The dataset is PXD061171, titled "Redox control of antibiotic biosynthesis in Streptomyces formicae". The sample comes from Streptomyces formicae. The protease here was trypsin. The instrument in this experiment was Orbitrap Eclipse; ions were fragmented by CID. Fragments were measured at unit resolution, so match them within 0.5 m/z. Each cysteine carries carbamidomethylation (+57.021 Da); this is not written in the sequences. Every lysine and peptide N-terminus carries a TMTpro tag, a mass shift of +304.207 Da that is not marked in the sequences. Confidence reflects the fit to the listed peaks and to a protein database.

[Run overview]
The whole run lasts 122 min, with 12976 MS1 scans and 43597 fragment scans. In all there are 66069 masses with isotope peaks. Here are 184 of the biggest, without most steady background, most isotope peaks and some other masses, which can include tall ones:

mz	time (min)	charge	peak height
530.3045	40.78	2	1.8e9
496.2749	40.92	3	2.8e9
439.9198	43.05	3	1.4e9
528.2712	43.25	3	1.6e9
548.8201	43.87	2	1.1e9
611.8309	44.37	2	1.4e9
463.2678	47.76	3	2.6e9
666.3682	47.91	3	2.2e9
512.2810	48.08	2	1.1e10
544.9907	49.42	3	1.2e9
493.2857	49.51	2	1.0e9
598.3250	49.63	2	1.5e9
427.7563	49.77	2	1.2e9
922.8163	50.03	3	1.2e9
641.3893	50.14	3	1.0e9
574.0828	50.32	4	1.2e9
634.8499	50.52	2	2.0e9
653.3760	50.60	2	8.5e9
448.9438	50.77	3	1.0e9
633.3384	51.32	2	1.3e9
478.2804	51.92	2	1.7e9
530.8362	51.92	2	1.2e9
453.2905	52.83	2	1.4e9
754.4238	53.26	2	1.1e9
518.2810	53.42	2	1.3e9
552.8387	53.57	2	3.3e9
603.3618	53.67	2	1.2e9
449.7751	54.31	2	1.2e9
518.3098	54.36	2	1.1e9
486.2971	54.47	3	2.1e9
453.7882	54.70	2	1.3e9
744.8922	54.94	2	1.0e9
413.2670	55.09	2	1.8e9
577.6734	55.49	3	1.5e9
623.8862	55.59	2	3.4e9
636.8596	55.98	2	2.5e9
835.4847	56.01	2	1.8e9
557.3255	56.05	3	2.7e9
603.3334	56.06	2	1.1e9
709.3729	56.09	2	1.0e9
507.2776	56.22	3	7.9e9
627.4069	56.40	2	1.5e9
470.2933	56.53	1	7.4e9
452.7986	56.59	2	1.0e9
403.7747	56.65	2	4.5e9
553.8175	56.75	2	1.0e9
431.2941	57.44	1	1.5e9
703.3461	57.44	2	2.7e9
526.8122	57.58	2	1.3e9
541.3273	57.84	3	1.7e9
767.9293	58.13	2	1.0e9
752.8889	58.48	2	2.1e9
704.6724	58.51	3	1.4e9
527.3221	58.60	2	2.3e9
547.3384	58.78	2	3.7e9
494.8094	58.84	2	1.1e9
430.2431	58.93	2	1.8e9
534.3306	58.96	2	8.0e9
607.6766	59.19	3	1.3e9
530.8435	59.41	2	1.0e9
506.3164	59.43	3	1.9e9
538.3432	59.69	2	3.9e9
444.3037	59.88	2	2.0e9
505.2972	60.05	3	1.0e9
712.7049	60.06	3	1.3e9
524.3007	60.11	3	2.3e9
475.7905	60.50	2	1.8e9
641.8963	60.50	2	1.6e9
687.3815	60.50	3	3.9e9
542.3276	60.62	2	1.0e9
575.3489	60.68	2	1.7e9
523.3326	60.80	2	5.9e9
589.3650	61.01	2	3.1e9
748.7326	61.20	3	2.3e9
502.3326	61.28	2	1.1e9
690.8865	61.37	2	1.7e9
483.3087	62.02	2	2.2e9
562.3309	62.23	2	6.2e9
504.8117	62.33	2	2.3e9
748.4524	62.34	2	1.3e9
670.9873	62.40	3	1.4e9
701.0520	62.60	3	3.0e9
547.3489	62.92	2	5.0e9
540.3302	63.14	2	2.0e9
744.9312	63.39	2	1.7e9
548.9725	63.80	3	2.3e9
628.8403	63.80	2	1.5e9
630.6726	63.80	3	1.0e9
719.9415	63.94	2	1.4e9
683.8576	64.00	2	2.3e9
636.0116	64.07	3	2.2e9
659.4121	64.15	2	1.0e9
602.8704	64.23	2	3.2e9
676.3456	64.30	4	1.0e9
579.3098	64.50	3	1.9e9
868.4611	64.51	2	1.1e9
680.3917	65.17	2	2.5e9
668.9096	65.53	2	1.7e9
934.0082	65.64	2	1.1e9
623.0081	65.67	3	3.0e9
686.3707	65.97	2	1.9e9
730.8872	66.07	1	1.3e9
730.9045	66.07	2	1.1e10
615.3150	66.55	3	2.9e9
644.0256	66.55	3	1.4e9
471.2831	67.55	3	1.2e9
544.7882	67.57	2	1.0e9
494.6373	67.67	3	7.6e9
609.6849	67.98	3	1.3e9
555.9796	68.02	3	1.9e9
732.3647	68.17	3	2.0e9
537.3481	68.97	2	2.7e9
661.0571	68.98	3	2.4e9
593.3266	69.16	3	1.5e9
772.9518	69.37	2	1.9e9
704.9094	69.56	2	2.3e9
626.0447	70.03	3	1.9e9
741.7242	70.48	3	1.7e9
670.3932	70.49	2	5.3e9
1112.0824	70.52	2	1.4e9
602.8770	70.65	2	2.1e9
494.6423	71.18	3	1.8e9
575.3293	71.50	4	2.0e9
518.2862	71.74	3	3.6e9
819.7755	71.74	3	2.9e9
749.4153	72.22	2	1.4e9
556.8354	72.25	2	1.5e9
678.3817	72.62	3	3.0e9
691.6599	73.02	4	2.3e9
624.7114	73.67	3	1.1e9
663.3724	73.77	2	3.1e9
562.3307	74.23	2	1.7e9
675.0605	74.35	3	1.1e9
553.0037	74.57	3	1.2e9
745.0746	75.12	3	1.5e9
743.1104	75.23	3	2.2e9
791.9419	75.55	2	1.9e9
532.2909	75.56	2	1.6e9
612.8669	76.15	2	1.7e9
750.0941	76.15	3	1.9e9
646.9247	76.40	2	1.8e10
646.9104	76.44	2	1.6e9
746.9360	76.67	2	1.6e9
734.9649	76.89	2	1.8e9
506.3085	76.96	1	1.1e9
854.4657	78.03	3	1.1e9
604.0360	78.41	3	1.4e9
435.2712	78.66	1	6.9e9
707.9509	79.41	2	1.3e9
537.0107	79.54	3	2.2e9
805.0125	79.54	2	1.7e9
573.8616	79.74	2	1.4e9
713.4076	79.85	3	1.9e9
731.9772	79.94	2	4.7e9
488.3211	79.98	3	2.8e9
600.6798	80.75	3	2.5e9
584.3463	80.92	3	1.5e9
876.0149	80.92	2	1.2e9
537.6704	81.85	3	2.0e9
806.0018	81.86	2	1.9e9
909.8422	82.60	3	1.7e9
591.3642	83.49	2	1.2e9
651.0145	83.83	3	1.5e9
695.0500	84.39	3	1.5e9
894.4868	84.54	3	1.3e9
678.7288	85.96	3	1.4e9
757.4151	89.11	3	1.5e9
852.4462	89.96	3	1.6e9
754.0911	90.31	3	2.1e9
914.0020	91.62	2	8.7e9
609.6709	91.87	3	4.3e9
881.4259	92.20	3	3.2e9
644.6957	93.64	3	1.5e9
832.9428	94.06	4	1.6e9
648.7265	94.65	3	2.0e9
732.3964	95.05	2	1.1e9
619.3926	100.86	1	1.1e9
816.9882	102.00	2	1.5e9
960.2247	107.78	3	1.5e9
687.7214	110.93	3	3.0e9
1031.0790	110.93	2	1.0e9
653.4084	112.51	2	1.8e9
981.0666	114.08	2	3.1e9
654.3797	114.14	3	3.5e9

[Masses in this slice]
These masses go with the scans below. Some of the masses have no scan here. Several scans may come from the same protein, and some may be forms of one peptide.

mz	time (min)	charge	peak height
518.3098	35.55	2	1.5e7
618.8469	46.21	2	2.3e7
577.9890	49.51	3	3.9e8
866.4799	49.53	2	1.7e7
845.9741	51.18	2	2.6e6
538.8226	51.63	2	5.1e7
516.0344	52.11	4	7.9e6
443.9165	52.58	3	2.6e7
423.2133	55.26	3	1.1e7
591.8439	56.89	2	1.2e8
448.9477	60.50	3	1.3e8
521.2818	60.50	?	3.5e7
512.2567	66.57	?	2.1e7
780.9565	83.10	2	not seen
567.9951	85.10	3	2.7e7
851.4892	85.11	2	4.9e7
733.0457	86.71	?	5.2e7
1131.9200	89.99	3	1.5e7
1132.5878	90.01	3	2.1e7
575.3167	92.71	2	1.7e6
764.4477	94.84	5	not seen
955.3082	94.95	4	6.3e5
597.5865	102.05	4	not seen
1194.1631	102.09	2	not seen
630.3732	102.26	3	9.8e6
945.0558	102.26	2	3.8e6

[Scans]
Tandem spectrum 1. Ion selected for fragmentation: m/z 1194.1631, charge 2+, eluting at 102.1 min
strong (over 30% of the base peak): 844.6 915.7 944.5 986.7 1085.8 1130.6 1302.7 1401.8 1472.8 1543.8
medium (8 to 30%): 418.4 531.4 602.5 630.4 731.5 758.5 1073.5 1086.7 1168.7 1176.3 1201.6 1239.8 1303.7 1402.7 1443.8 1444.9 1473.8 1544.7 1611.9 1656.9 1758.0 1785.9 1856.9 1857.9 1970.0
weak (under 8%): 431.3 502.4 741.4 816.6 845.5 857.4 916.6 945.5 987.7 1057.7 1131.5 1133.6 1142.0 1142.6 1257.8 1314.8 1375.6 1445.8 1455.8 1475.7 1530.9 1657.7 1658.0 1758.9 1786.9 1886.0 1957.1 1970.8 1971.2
Fragment assignments:
y3 +QQR 431.3
y4 +A 502.4
y6 +GA 630.4
y7 +Q 758.5
y8 +V 857.4
y9 +S 944.5
y10 +E 1073.5
y11 +G 1130.6
y12 +A 1201.6
y13 +T 1302.7
y14 +V 1401.8
y15 +A 1472.8
y16 +A 1543.8
y17 +L 1656.9
y18 +E 1785.9
y19 +A 1856.9
y20 +L 1970.0
b1 +L 418.4
b2 +L 531.4
b3 +A 602.5
b4 +E 731.5
b5 +L 844.6
b6 +A 915.7
b7 +A 986.7
b8 +V 1085.8
b10 +TA 1257.8
b11 +G 1314.8
b12 +E 1443.8
b13 +S 1530.9
b15 +VQ 1758.0
b17 +GA 1886.0
b18 +A 1957.1
y7-NH3 741.4
y15-NH3 1455.8
b9-H2O 1168.7
b10-H2O 1239.8
b14-H2O 1611.9
a5 816.6
a8 1057.7
b5 M+1 845.5
b6 M+1 916.6
y9 M+1 945.5
b7 M+1 987.7
b8 M+1 1086.7
y11 M+1 1131.5
y13 M+1 1303.7
y14 M+1 1402.7
b12 M+1 1444.9
y15 M+1 1473.8
y16 M+1 1544.7
y17 M+1 1657.7
b15 M+1 1758.9
y18 M+1 1786.9
y19 M+1 1857.9
y20 M+1 1970.8
Possible sequences:
* LLAELAAVTAGESVQGAAQQR - 0.99

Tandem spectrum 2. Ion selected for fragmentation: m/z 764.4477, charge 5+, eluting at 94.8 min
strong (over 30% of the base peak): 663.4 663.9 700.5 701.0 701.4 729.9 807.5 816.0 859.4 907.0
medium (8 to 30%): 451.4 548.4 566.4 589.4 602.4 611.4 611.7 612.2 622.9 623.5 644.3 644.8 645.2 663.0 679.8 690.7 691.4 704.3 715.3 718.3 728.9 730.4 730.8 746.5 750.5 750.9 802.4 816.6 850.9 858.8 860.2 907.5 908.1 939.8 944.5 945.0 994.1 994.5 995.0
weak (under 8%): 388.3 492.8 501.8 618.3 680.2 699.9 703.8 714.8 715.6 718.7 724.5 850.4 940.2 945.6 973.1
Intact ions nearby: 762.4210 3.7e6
Fragment assignments:
y1 +K 451.4
y11²⁺ 700.5
y16³⁺ 730.4
y22³⁺ 939.8
b3 +VVV 602.4
b14²⁺ 859.4
b16²⁺ +LG 944.5
b17²⁺ +V 994.1
b14-H2O²⁺ 850.4
b15-H2O²⁺ 907.0
Possible sequences:
* VVVLDTAELDSAISLGVKPVGATHVEASK - 0.90

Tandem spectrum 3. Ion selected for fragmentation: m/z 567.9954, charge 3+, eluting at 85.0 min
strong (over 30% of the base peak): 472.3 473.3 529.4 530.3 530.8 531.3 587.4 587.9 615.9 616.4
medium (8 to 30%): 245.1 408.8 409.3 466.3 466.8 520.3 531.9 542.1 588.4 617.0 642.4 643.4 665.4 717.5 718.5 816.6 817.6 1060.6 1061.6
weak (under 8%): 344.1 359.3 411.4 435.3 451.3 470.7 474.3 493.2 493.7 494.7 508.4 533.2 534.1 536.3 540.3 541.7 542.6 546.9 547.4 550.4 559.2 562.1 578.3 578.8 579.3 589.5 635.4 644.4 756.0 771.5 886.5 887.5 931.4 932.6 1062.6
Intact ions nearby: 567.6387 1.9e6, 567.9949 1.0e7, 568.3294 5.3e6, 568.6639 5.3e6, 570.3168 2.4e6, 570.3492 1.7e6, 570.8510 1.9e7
Fragment assignments:
y4 472.3
y5 +G 529.4
y6 +I 642.4
y7 +E 771.5
y8 +D 886.5
y9²⁺ +V 493.2
b4 717.5
b5 +V 816.6
b5²⁺ 408.8
b6²⁺ +D 466.3
b7 +E 1060.6
b7²⁺ 530.8
b8²⁺ +I 587.4
b9²⁺ +G 615.9
b4 M+1 718.5
b5 M+1 817.6
Possible sequences:
* LGLEVDEIGPSLR - 0.99

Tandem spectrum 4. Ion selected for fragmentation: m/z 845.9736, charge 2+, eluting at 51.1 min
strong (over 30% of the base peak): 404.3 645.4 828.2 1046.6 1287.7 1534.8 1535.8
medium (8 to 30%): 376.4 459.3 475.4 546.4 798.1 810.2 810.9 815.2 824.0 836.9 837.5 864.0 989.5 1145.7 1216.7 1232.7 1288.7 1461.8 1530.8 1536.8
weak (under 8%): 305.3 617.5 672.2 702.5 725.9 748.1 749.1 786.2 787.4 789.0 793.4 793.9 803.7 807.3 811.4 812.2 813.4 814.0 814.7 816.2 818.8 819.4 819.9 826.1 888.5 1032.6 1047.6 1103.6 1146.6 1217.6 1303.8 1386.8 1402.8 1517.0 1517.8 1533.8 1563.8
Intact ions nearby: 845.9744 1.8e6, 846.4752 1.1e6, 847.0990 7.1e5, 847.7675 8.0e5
Fragment assignments:
y4 459.3
y7 +QAE 787.4
y8 +T 888.5
y9 +T 989.5
y10 +G 1046.6
y11 +V 1145.7
y12 +A 1216.7
y13 +A 1287.7
b1 +V 404.3
b2 +A 475.4
b3 +A 546.4
b4 +V 645.4
b5 +G 702.5
b8 +TTQ 1032.6
b9 +A 1103.6
b10 +E 1232.7
b11 +A 1303.8
b12 +V 1402.8
a1 376.4
a4 617.5
parent-H2O²⁺ 836.9
y10 M+1 1047.6
y11 M+1 1146.6
y12 M+1 1217.6
y13 M+1 1288.7
Possible sequences:
* VAAVGTTQAEAVNR - 0.99

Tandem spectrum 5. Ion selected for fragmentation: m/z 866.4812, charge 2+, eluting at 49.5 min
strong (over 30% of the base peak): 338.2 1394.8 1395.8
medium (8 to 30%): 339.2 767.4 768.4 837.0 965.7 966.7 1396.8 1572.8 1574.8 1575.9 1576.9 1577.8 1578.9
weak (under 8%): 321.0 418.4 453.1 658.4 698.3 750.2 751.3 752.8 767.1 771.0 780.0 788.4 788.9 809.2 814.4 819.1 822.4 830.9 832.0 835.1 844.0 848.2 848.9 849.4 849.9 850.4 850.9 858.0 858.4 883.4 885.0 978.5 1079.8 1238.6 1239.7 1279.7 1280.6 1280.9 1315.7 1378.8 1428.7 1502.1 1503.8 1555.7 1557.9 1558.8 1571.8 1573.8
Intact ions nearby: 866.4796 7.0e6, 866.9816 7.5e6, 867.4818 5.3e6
Fragment assignments:
y2 +YR 338.2
y3 +D 453.1
y6 +NAE 767.4
b3 +IKD 965.7
b6 +NAE 1279.7
b7 +D 1394.8
b8 +Y 1557.9
Possible sequences:
* IKDNAEDYR - 0.99

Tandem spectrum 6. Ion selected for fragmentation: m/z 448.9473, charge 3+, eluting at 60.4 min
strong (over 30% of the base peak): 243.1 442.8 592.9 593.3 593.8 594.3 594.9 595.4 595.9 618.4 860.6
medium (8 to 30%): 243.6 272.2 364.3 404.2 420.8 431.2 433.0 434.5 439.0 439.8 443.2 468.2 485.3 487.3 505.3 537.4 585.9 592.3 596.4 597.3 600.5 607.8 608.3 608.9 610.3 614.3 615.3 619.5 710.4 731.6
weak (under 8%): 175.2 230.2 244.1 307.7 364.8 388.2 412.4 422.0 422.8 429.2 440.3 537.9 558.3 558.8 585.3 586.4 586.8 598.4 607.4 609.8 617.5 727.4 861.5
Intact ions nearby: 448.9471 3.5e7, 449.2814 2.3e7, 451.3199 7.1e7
Fragment assignments:
y1 +R 175.2
y2 +P 272.2
y4 +GR 485.3
y4²⁺ 243.1
y5 +E 614.3
y5²⁺ 307.7
y6 +L 727.4
y6²⁺ 364.3
y7²⁺ +L 420.8
b1 +V 404.2
b2 +T 505.3
b3 +L 618.4
b4 +L 731.6
b5 +E 860.6
b7²⁺ +GR 537.4
b8²⁺ +P 585.9
y5-NH3 597.3
y6-NH3 710.4
b2-H2O 487.3
b3-H2O 600.5
parent-H2O³⁺ 443.2
y5-NH3 M+1 598.4
b3 M+1 619.5
b5 M+1 861.5
Possible sequences:
* VTLLEGRPR - 0.99

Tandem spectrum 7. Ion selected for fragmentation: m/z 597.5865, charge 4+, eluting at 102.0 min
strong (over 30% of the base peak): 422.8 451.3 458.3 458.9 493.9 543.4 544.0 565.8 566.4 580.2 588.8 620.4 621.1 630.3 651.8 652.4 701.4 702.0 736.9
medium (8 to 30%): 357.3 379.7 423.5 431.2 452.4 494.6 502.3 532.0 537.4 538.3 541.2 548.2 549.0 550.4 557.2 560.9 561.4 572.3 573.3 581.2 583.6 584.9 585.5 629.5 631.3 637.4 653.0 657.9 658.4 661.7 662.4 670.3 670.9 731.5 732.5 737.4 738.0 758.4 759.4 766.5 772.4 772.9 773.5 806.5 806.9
Same neutral mass as scan 1, in a different charge state and at about the same time. Shared peaks include that scan's b4, y3, y4, y6 and y7.
Fragment assignments:
y3 +QQR 431.2
y4 +A 502.3
y5 +A 573.3
y6 +G 630.3
y7 +Q 758.4
y10²⁺ +ESV 537.4
y11²⁺ +G 565.8
y13²⁺ +TA 651.8
y14²⁺ +V 701.4
y15²⁺ +A 736.9
y16²⁺ +A 772.4
b4 731.5
b10²⁺ 629.5
b11²⁺ +G 657.9
y6 M+1 631.3
b4 M+1 732.5
y7 M+1 759.4
Possible sequences:
* LLAELAAVTAGESVQGAAQQR - 0.99

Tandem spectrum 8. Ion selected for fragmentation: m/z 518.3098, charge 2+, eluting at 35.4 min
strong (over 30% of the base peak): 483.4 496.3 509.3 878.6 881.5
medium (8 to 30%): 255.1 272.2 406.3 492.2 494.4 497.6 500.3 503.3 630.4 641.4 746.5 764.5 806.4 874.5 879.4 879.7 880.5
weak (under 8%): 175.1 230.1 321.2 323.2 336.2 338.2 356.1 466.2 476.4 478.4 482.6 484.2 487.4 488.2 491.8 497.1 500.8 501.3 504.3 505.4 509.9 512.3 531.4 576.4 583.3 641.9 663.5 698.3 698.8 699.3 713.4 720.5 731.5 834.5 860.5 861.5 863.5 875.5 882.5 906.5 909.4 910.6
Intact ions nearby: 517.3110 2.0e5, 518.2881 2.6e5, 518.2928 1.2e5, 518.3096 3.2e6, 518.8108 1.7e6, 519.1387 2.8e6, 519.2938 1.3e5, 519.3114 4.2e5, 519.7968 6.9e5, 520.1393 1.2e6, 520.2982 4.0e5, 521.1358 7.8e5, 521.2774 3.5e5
Fragment assignments:
y1 +R 175.1
y2 +P 272.2
y5 +AST 531.4
y6 +V 630.4
b1 +T 406.3
b2 +V 505.4
b3 +A 576.4
b4 +S 663.5
b5 +T 764.5
b6 +P 861.5
y2-NH3 255.1
b2-H2O 487.4
b5-H2O 746.5
parent-H2O²⁺ 509.3
Possible sequences:
* TVASTPR - 0.99

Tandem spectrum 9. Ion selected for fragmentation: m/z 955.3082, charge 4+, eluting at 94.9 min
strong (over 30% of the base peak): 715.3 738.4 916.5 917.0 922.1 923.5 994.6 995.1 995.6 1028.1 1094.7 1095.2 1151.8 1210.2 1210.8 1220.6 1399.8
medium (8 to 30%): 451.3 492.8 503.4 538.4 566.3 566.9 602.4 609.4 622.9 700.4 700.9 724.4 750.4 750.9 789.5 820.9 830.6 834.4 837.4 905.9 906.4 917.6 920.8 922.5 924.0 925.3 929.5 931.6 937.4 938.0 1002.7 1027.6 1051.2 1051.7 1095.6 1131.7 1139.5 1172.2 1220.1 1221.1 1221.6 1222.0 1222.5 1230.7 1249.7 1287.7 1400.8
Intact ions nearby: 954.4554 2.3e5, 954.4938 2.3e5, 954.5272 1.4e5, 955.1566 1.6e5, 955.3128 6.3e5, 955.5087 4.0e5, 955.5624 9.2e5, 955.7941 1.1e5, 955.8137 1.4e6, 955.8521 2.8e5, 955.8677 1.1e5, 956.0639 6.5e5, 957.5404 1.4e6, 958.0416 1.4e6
The same neutral mass as scan 2, in a different charge state and at about the same time. Recurring here: scan 2's b3, y1 and y11²⁺.
Fragment assignments:
y1 +K 451.3
y2 +S 538.4
y3 +A 609.4
y4 +E 738.4
y5 +V 837.4
y11 1399.8
y11²⁺ 700.4
y14²⁺ +GVK 995.1
y15²⁺ +L 1051.2
y16²⁺ +S 1094.7
y20²⁺ 1287.7
b2 +VV 503.4
b3 +V 602.4
b5 +LD 830.6
b6 +T 931.6
b7 +A 1002.7
b8 +E 1131.7
b18²⁺ 1210.2
y11 M+1 1400.8
Possible sequences:
* VVVLDTAELDSAISLGVKPVGATHVEASK - 0.99

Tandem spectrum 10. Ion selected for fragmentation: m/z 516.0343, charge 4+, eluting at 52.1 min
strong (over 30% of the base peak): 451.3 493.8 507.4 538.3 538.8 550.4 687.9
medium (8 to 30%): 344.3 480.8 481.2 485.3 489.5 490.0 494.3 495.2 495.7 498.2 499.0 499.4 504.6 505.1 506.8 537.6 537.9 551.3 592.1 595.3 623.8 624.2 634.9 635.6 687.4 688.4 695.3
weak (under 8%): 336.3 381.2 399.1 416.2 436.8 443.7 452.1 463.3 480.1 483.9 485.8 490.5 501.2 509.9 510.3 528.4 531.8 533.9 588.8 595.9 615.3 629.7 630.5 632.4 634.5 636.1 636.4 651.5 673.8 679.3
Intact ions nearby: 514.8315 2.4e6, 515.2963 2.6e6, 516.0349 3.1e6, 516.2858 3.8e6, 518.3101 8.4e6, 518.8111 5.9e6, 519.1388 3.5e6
Fragment assignments:
y3 +YLR 451.3
y4 +V 550.4
y5 +H 687.4
y8²⁺ +NGQ 493.8
b7²⁺ 538.3
b8²⁺ +N 595.3
b10²⁺ +GQ 687.9
y3 M+1 452.1
Possible sequences:
* RGELTVDNGQHVYLR - 0.99

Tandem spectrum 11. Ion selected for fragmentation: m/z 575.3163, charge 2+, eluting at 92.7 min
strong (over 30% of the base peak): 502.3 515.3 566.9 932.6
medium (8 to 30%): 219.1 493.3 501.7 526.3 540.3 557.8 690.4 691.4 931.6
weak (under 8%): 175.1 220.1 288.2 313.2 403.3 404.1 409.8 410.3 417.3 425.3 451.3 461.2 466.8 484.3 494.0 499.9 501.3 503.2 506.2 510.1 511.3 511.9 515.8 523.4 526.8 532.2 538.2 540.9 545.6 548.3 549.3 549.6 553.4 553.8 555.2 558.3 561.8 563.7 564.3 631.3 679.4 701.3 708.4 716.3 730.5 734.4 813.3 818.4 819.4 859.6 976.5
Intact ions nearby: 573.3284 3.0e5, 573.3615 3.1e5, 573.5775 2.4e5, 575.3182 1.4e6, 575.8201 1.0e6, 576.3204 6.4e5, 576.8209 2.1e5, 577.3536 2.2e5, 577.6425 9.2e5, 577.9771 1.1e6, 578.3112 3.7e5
Fragment assignments: none made
Possible sequences: not identified

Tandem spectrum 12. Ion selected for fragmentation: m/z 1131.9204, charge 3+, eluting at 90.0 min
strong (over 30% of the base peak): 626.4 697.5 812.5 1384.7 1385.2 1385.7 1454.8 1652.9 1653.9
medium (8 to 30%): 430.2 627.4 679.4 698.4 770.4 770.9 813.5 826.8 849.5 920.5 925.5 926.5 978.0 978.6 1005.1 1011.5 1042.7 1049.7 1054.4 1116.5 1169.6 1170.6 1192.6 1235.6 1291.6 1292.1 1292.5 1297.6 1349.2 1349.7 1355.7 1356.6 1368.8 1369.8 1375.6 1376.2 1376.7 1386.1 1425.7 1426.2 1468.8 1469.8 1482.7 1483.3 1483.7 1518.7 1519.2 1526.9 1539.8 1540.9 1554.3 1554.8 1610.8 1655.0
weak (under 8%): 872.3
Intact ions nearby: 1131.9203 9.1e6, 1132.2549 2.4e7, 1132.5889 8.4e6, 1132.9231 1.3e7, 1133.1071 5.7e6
Fragment assignments:
y4 430.2
y6 +PV 626.4
y7 +A 697.5
y8 +D 812.5
y11 +DEI 1169.6
y12 +Q 1297.6
y13 +A 1368.8
y15 +SA 1526.9
b4 679.4
b6 +GL 849.5
b7 +A 920.5
b10 +SGQ 1192.6
b11 +Y 1355.7
b12 +L 1468.8
b13 +A 1539.8
b14 +L 1652.9
b17²⁺ +SQS 978.0
b23²⁺ 1291.6
b25²⁺ +DA 1385.2
b27²⁺ +PV 1482.7
b30²⁺ +AAL 1610.8
y9 or b16-H2O²⁺ 925.5
b24²⁺ or y27-H2O²⁺ 1349.2
y6 M+1 627.4
y7 M+1 698.4
y8 M+1 813.5
b11 M+1 1356.6
y13 M+1 1369.8
b12 M+1 1469.8
b13 M+1 1540.9
b14 M+1 1653.9
Possible sequences:
* TDASGLASGQYLALSQSAAQDEIDAPVAALR - 0.99

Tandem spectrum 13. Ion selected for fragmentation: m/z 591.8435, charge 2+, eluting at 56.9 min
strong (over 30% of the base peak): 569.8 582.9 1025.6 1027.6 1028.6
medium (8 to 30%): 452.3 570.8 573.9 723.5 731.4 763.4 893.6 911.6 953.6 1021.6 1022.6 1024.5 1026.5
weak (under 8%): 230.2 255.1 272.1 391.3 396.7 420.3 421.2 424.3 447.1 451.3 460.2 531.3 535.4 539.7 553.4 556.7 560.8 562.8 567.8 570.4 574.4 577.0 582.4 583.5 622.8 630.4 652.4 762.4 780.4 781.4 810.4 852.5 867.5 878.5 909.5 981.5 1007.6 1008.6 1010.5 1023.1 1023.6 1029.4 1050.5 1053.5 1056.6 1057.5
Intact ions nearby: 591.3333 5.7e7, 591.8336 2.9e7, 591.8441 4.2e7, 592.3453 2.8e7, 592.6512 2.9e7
Relative to scan 8, the neutral mass is about 147.07 Da heavier. The peaks in common include scan 8's y2, y5 and y6. Shifted by that mass: scan 8's b1 to 553.4 (b2 here), b2 to 652.4 (b3 here), b3 to 723.5 (b4 here), b4 to 810.4 (b5 here), b5 to 911.6 (b6 here).
Fragment assignments:
y2 +PR 272.1
y4 +ST 460.2
y5 +A 531.3
y6 +V 630.4
y7 +T 731.4
b1 +F 452.3
b2 +T 553.4
b3 +V 652.4
b4 +A 723.5
b5 +S 810.4
b6 +T 911.6
b7 +P 1008.6
y2-NH3 255.1
b2-H2O 535.4
b6-H2O 893.6
a1 424.3
parent-H2O²⁺ 582.9
Possible sequences:
* FTVASTPR - 0.99

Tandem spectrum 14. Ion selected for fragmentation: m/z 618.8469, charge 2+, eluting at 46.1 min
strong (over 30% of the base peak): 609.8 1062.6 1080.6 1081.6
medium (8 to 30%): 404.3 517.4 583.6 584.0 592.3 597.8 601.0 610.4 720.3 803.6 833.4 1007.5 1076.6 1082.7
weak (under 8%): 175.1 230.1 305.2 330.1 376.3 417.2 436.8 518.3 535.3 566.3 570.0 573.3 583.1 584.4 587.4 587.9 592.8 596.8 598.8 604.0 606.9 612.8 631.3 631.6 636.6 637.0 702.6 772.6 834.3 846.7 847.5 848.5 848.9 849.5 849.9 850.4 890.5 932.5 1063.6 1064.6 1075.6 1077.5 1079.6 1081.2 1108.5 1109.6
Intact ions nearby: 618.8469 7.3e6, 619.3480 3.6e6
Fragment assignments:
y1 +R 175.1
y5 535.3
y7 +NA 720.3
y8 +I 833.4
b1 +V 404.3
b2 +I 517.4
b3 +N 631.3
b4 +A 702.6
b5 +T 803.6
b6 +S 890.5
b8 +GD 1062.6
y3-NH3 330.1
a1 376.3
parent-H2O²⁺ 609.8
y8 M+1 834.3
b8 M+1 1063.6
Possible sequences:
* VINATSGDR - 0.99

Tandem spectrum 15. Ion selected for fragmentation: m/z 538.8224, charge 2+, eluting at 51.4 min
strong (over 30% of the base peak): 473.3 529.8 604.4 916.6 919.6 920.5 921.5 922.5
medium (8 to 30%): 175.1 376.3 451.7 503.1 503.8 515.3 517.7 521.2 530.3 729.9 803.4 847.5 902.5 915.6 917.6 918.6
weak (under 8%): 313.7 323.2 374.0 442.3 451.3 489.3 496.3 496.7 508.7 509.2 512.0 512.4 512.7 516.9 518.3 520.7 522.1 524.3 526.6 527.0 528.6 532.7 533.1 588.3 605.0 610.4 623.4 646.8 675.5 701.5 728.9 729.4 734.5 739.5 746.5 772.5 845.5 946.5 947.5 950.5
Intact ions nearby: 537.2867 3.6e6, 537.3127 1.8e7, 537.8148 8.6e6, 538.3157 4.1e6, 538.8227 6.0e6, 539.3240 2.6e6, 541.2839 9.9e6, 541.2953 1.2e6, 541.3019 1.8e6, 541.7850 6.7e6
Fragment assignments:
y1 +R 175.1
y5 473.3
y6 +D 588.3
y7 +L 701.5
b1 +A 376.3
b2 +L 489.3
b3 +D 604.4
b4 +A 675.5
b5 +A 746.5
b6 +G 803.4
b7 +V 902.5
parent-H2O²⁺ 529.8
Possible sequences:
* ALDAAGVR - 0.99

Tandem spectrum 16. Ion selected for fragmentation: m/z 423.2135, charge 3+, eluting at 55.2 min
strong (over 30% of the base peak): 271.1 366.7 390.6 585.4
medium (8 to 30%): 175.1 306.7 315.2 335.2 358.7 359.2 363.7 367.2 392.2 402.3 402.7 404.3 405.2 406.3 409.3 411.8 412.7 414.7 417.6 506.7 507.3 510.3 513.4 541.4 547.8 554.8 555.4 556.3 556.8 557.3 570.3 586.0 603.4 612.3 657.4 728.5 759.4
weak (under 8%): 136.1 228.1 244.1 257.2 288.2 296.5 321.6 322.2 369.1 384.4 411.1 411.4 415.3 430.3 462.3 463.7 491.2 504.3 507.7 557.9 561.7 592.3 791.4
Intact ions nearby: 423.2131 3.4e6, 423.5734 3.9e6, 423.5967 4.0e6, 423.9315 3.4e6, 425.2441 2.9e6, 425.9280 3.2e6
Fragment assignments: none made
Possible sequences: none found

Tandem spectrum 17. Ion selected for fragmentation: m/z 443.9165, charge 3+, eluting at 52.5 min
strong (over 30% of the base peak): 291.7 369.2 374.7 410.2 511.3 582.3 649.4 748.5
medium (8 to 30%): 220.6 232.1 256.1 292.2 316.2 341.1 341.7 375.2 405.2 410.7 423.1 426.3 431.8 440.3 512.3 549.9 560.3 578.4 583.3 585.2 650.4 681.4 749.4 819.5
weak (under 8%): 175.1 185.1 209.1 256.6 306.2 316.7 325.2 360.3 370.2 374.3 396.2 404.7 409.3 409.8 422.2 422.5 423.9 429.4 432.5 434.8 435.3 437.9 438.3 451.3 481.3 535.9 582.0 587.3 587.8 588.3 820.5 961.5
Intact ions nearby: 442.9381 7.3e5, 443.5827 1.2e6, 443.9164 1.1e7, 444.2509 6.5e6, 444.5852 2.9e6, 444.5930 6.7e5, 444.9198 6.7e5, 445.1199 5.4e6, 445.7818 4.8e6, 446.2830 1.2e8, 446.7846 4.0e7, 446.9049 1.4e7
Fragment assignments:
y1 +R 175.1
y2 +G 232.1
y3 +H 369.2
y3²⁺ 185.1
y4 +A 440.3
y4²⁺ 220.6
y5 +A 511.3
y5²⁺ 256.1
y6 +A 582.3
y6²⁺ 291.7
y7 +V 681.4
y7²⁺ 341.1
b3 +WSA 649.4
b4 +V 748.5
b4²⁺ 374.7
b5 +A 819.5
b5²⁺ 410.2
b7 +AA 961.5
b7²⁺ 481.3
b8²⁺ +H 549.9
y4-H2O 422.2
y4-NH3 423.1
b2-H2O 560.3
b2 or b9²⁺ 578.4
y3 M+1 370.2
y5 M+1 512.3
y6 M+1 583.3
b3 M+1 650.4
b4 M+1 749.4
b5 M+1 820.5
Possible sequences:
* WSAVAAAHGR - 0.98

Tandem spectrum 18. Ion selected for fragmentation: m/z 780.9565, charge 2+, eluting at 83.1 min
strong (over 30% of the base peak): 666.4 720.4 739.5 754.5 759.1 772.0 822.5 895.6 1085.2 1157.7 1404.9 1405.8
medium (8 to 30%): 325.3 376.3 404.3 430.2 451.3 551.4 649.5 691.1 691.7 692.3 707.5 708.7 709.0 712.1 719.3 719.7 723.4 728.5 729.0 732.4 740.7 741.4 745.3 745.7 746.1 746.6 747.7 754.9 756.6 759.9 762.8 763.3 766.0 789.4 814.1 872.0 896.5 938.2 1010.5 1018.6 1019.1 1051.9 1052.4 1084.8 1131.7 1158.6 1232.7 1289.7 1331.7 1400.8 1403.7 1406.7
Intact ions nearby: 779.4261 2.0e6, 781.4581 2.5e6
Fragment assignments:
y4 430.2
y7 +PVI 739.5
y9 +GV 895.6
y10 +D 1010.5
y11 +F 1157.7
b1 +V 404.3
b2 +F 551.4
b3 +D 666.4
b4 +G 723.4
b5 +V 822.5
b7 +PV 1018.6
b8 +I 1131.7
b9 +T 1232.7
a1 376.3
parent-H2O²⁺ 772.0
y9 M+1 896.5
y11 M+1 1158.6
Possible sequences:
* VFDGVPVITPGR - 0.99

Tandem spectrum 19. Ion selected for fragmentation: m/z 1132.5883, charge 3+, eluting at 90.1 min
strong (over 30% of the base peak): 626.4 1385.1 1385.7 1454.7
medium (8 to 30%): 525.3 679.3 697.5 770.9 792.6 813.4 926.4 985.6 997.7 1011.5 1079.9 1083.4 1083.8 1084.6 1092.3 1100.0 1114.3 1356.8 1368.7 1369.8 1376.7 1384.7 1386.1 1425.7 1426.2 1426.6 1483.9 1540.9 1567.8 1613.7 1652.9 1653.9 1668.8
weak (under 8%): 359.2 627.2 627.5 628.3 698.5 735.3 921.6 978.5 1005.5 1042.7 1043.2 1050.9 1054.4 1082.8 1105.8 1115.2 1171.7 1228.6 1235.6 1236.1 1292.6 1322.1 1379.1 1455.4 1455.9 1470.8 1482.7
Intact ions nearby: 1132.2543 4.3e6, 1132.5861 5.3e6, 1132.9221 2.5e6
Fragment assignments:
y3 +ALR 359.2
y6 +PVA 626.4
y7 +A 697.5
y10 +EID 1054.4
y13 +AQD 1368.7
b4 679.3
b11 1356.8
b13 +LA 1540.9
b13²⁺ 770.9
b17²⁺ 978.5
b22²⁺ 1235.6
b25²⁺ +IDA 1385.1
y20-NH3²⁺ or y20-H2O²⁺ 1011.5
y7 M+1 698.5
Possible sequences:
* TDASGLASGQ(deam)YLALSQSAAQDEIDAPVAALR isolated at M+1 - 0.70
* TDASGLASGQYLALSQSAAQDEIDAPVAALR isolated at M+2 - 0.20
The extra dalton could be deamidation or an isotope peak.

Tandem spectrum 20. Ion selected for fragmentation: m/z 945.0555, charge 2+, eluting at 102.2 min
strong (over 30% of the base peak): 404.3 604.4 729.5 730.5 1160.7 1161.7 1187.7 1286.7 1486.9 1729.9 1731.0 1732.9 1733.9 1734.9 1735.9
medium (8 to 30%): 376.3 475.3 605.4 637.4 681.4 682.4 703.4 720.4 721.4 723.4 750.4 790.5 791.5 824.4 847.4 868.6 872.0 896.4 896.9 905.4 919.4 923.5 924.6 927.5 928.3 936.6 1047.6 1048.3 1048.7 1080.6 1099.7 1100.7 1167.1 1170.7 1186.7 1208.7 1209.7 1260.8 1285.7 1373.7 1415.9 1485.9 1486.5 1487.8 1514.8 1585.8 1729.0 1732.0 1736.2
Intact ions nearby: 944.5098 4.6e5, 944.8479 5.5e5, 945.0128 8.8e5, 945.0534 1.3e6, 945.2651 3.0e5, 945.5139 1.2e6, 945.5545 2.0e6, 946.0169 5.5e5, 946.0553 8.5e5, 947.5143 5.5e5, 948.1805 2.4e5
Fragment assignments:
y6 729.5
y10 1099.7
y11 +S 1186.7
y12 +V 1285.7
y14 +AE 1485.9
b1 +V 404.3
b2 +A 475.3
b3 +E 604.4
b4 +V 703.4
b5 +S 790.5
b6 +G 847.4
b9 +VVD 1160.7
a1 376.3
b3 M+1 605.4
Possible sequences:
* VAEVSGVVDVLTQLR - 0.99

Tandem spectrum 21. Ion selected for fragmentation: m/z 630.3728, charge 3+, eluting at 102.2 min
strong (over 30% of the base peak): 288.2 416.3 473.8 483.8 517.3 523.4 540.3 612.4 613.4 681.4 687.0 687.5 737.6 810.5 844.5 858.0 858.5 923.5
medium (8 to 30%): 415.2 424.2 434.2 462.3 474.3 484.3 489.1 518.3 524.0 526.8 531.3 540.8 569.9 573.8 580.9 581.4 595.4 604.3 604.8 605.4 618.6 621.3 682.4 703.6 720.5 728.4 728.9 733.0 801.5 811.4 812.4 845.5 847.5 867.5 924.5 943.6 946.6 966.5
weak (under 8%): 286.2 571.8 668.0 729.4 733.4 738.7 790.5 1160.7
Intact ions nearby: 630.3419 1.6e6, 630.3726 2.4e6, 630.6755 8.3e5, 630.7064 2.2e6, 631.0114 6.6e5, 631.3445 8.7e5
Same neutral mass as scan 20, at another charge and at about the same time. The peaks in common include that scan's b3, b4, b5, b6 and b9.
Fragment assignments:
y2 +LR 288.2
y3 +Q 416.3
y4 +T 517.3
y7 +DVL 844.5
y8 +V 943.6
b3 +VAE 604.3
b4 +V 703.6
b5 +S 790.5
b6 +G 847.5
b7 +V 946.6
b7²⁺ 473.8
b8²⁺ +V 523.4
b9 +D 1160.7
b9²⁺ 580.9
b11²⁺ +VL 687.0
b12²⁺ +T 737.6
b13²⁺ +Q 801.5
b14²⁺ +L 858.0
y5-NH3 613.4
b9-H2O²⁺ 571.8
b10-H2O²⁺ 621.3
b12-H2O²⁺ 728.4
y4 M+1 518.3
y7 M+1 845.5
Possible sequences:
* VAEVSGVVDVLTQLR - 0.99

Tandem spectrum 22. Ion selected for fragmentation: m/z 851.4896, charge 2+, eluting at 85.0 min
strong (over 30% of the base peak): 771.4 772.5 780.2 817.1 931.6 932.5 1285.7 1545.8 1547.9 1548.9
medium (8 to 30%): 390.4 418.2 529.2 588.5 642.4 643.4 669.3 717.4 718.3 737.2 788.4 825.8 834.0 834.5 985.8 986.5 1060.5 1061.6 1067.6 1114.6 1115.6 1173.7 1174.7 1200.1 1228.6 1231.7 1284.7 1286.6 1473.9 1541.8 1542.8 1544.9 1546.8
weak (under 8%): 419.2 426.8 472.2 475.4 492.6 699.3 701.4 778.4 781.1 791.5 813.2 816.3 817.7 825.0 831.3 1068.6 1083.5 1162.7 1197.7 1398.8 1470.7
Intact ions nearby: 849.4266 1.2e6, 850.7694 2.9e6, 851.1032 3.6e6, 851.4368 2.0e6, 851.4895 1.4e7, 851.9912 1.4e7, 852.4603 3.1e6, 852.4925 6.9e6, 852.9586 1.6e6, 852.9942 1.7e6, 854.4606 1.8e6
Same neutral mass as scan 3, at another charge and at about the same time. Recurring here: scan 3's b4, b7, y4, y5, y6 and y7.
Fragment assignments:
y4 472.2
y5 +G 529.2
y6 +I 642.4
y7 +E 771.4
y10 +EVD 1114.6
y12 +GL 1284.7
b1 +L 418.2
b2 +G 475.4
b3 +L 588.5
b4 +E 717.4
b6 +VD 931.6
b7 +E 1060.5
b8 +I 1173.7
b4-H2O 699.3
a1 390.4
b4 M+1 718.3
Possible sequences:
* LGLEVDEIGPSLR - 0.99

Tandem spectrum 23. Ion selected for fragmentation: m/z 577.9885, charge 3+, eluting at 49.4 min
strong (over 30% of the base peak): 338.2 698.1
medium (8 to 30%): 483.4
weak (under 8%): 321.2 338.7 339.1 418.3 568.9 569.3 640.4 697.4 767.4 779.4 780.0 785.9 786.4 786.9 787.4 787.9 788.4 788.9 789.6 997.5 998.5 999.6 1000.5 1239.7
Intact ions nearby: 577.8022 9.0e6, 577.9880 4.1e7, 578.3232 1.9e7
Fragment assignments:
y2 +YR 338.2
y6 767.4
b1 +I 418.3
b3²⁺ +KD 483.4
b6²⁺ +NAE 640.4
b7²⁺ +D 698.1
Possible sequences:
* IKDNAEDYR - 0.98

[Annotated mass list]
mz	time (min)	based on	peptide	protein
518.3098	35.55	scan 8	TVASTPR	Single-stranded DNA-binding protein (A0A291Q7S6)
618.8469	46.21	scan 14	VINATSGDR	Forsythia cell detaching factor protein (A0A291QJY9)
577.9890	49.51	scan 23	IKDNAEDYR	gatB
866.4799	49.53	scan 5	IKDNAEDYR	gatB
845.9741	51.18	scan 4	VAAVGTTQAEAVNR	Forsythia cell detaching factor protein (A0A291QJY9)
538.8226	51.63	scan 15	ALDAAGVR	Phytoene desaturase, pro-zeta-carotene producing (A0A291QL15)
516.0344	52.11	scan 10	RGELTVDNGQHVYLR	Phytoene desaturase, pro-zeta-carotene producing (A0A291QL15)
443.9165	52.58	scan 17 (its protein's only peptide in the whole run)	WSAVAAAHGR	Uncharacterized protein (A0A291Q147) (rests on one peptide)
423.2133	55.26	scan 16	unlabelled	-
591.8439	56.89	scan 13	FTVASTPR	Single-stranded DNA-binding protein (A0A291Q7S6)
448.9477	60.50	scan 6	VTLLEGRPR	Phytoene desaturase, pro-zeta-carotene producing (A0A291QL15)
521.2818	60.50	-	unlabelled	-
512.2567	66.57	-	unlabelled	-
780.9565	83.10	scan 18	VFDGVPVITPGR	Forsythia cell detaching factor protein (A0A291QJY9)
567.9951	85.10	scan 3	LGLEVDEIGPSLR	Single-stranded DNA-binding protein (A0A291Q7S6)
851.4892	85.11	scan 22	LGLEVDEIGPSLR	Single-stranded DNA-binding protein (A0A291Q7S6)
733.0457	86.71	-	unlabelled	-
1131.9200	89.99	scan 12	TDASGLASGQYLALSQSAAQDEIDAPVAALR	Phytoene desaturase, pro-zeta-carotene producing (A0A291QL15)
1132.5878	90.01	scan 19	TDASGLASGQ(deam)YLALSQSAAQDEIDAPVAALR isolated at M+1 (uncertain)	Phytoene desaturase, pro-zeta-carotene producing (A0A291QL15)
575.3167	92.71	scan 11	unlabelled	-
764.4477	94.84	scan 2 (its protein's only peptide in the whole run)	VVVLDTAELDSAISLGVKPVGATHVEASK	Vitamin B12 ABC transporter, B12-binding component BtuF (A0A291QAK3) (rests on one peptide)
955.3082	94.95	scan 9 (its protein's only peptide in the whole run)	VVVLDTAELDSAISLGVKPVGATHVEASK	Vitamin B12 ABC transporter, B12-binding component BtuF (A0A291QAK3) (rests on one peptide)
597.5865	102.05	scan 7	LLAELAAVTAGESVQGAAQQR	Forsythia cell detaching factor protein (A0A291QJY9)
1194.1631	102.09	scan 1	LLAELAAVTAGESVQGAAQQR	Forsythia cell detaching factor protein (A0A291QJY9)
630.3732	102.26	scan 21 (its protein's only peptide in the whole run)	VAEVSGVVDVLTQLR	Ester cyclase (A0A291QCF6) (rests on one peptide)
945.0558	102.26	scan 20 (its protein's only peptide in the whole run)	VAEVSGVVDVLTQLR	Ester cyclase (A0A291QCF6) (rests on one peptide)

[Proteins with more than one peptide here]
- Scans 1, 4, 7, 14 and 18: 4 peptides of Forsythia cell detaching factor protein (KY5_6874c, A0A291QJY9). These scans cover residues 217-230, 307-315, 397-408 and 472-492 of its 543 residues.
- Scans 3, 8, 13 and 22: 3 peptides of Single-stranded DNA-binding protein (KY5_2580, A0A291Q7S6). These scans cover residues 32-39 and 100-112 of its 168 residues.
- Scans 6, 10, 12, 15 and 19: 4 peptides of Phytoene desaturase, pro-zeta-carotene producing (KY5_7135, A0A291QL15). These scans cover residues 47-55, 65-79, 242-249 and 344-374 of its 474 residues.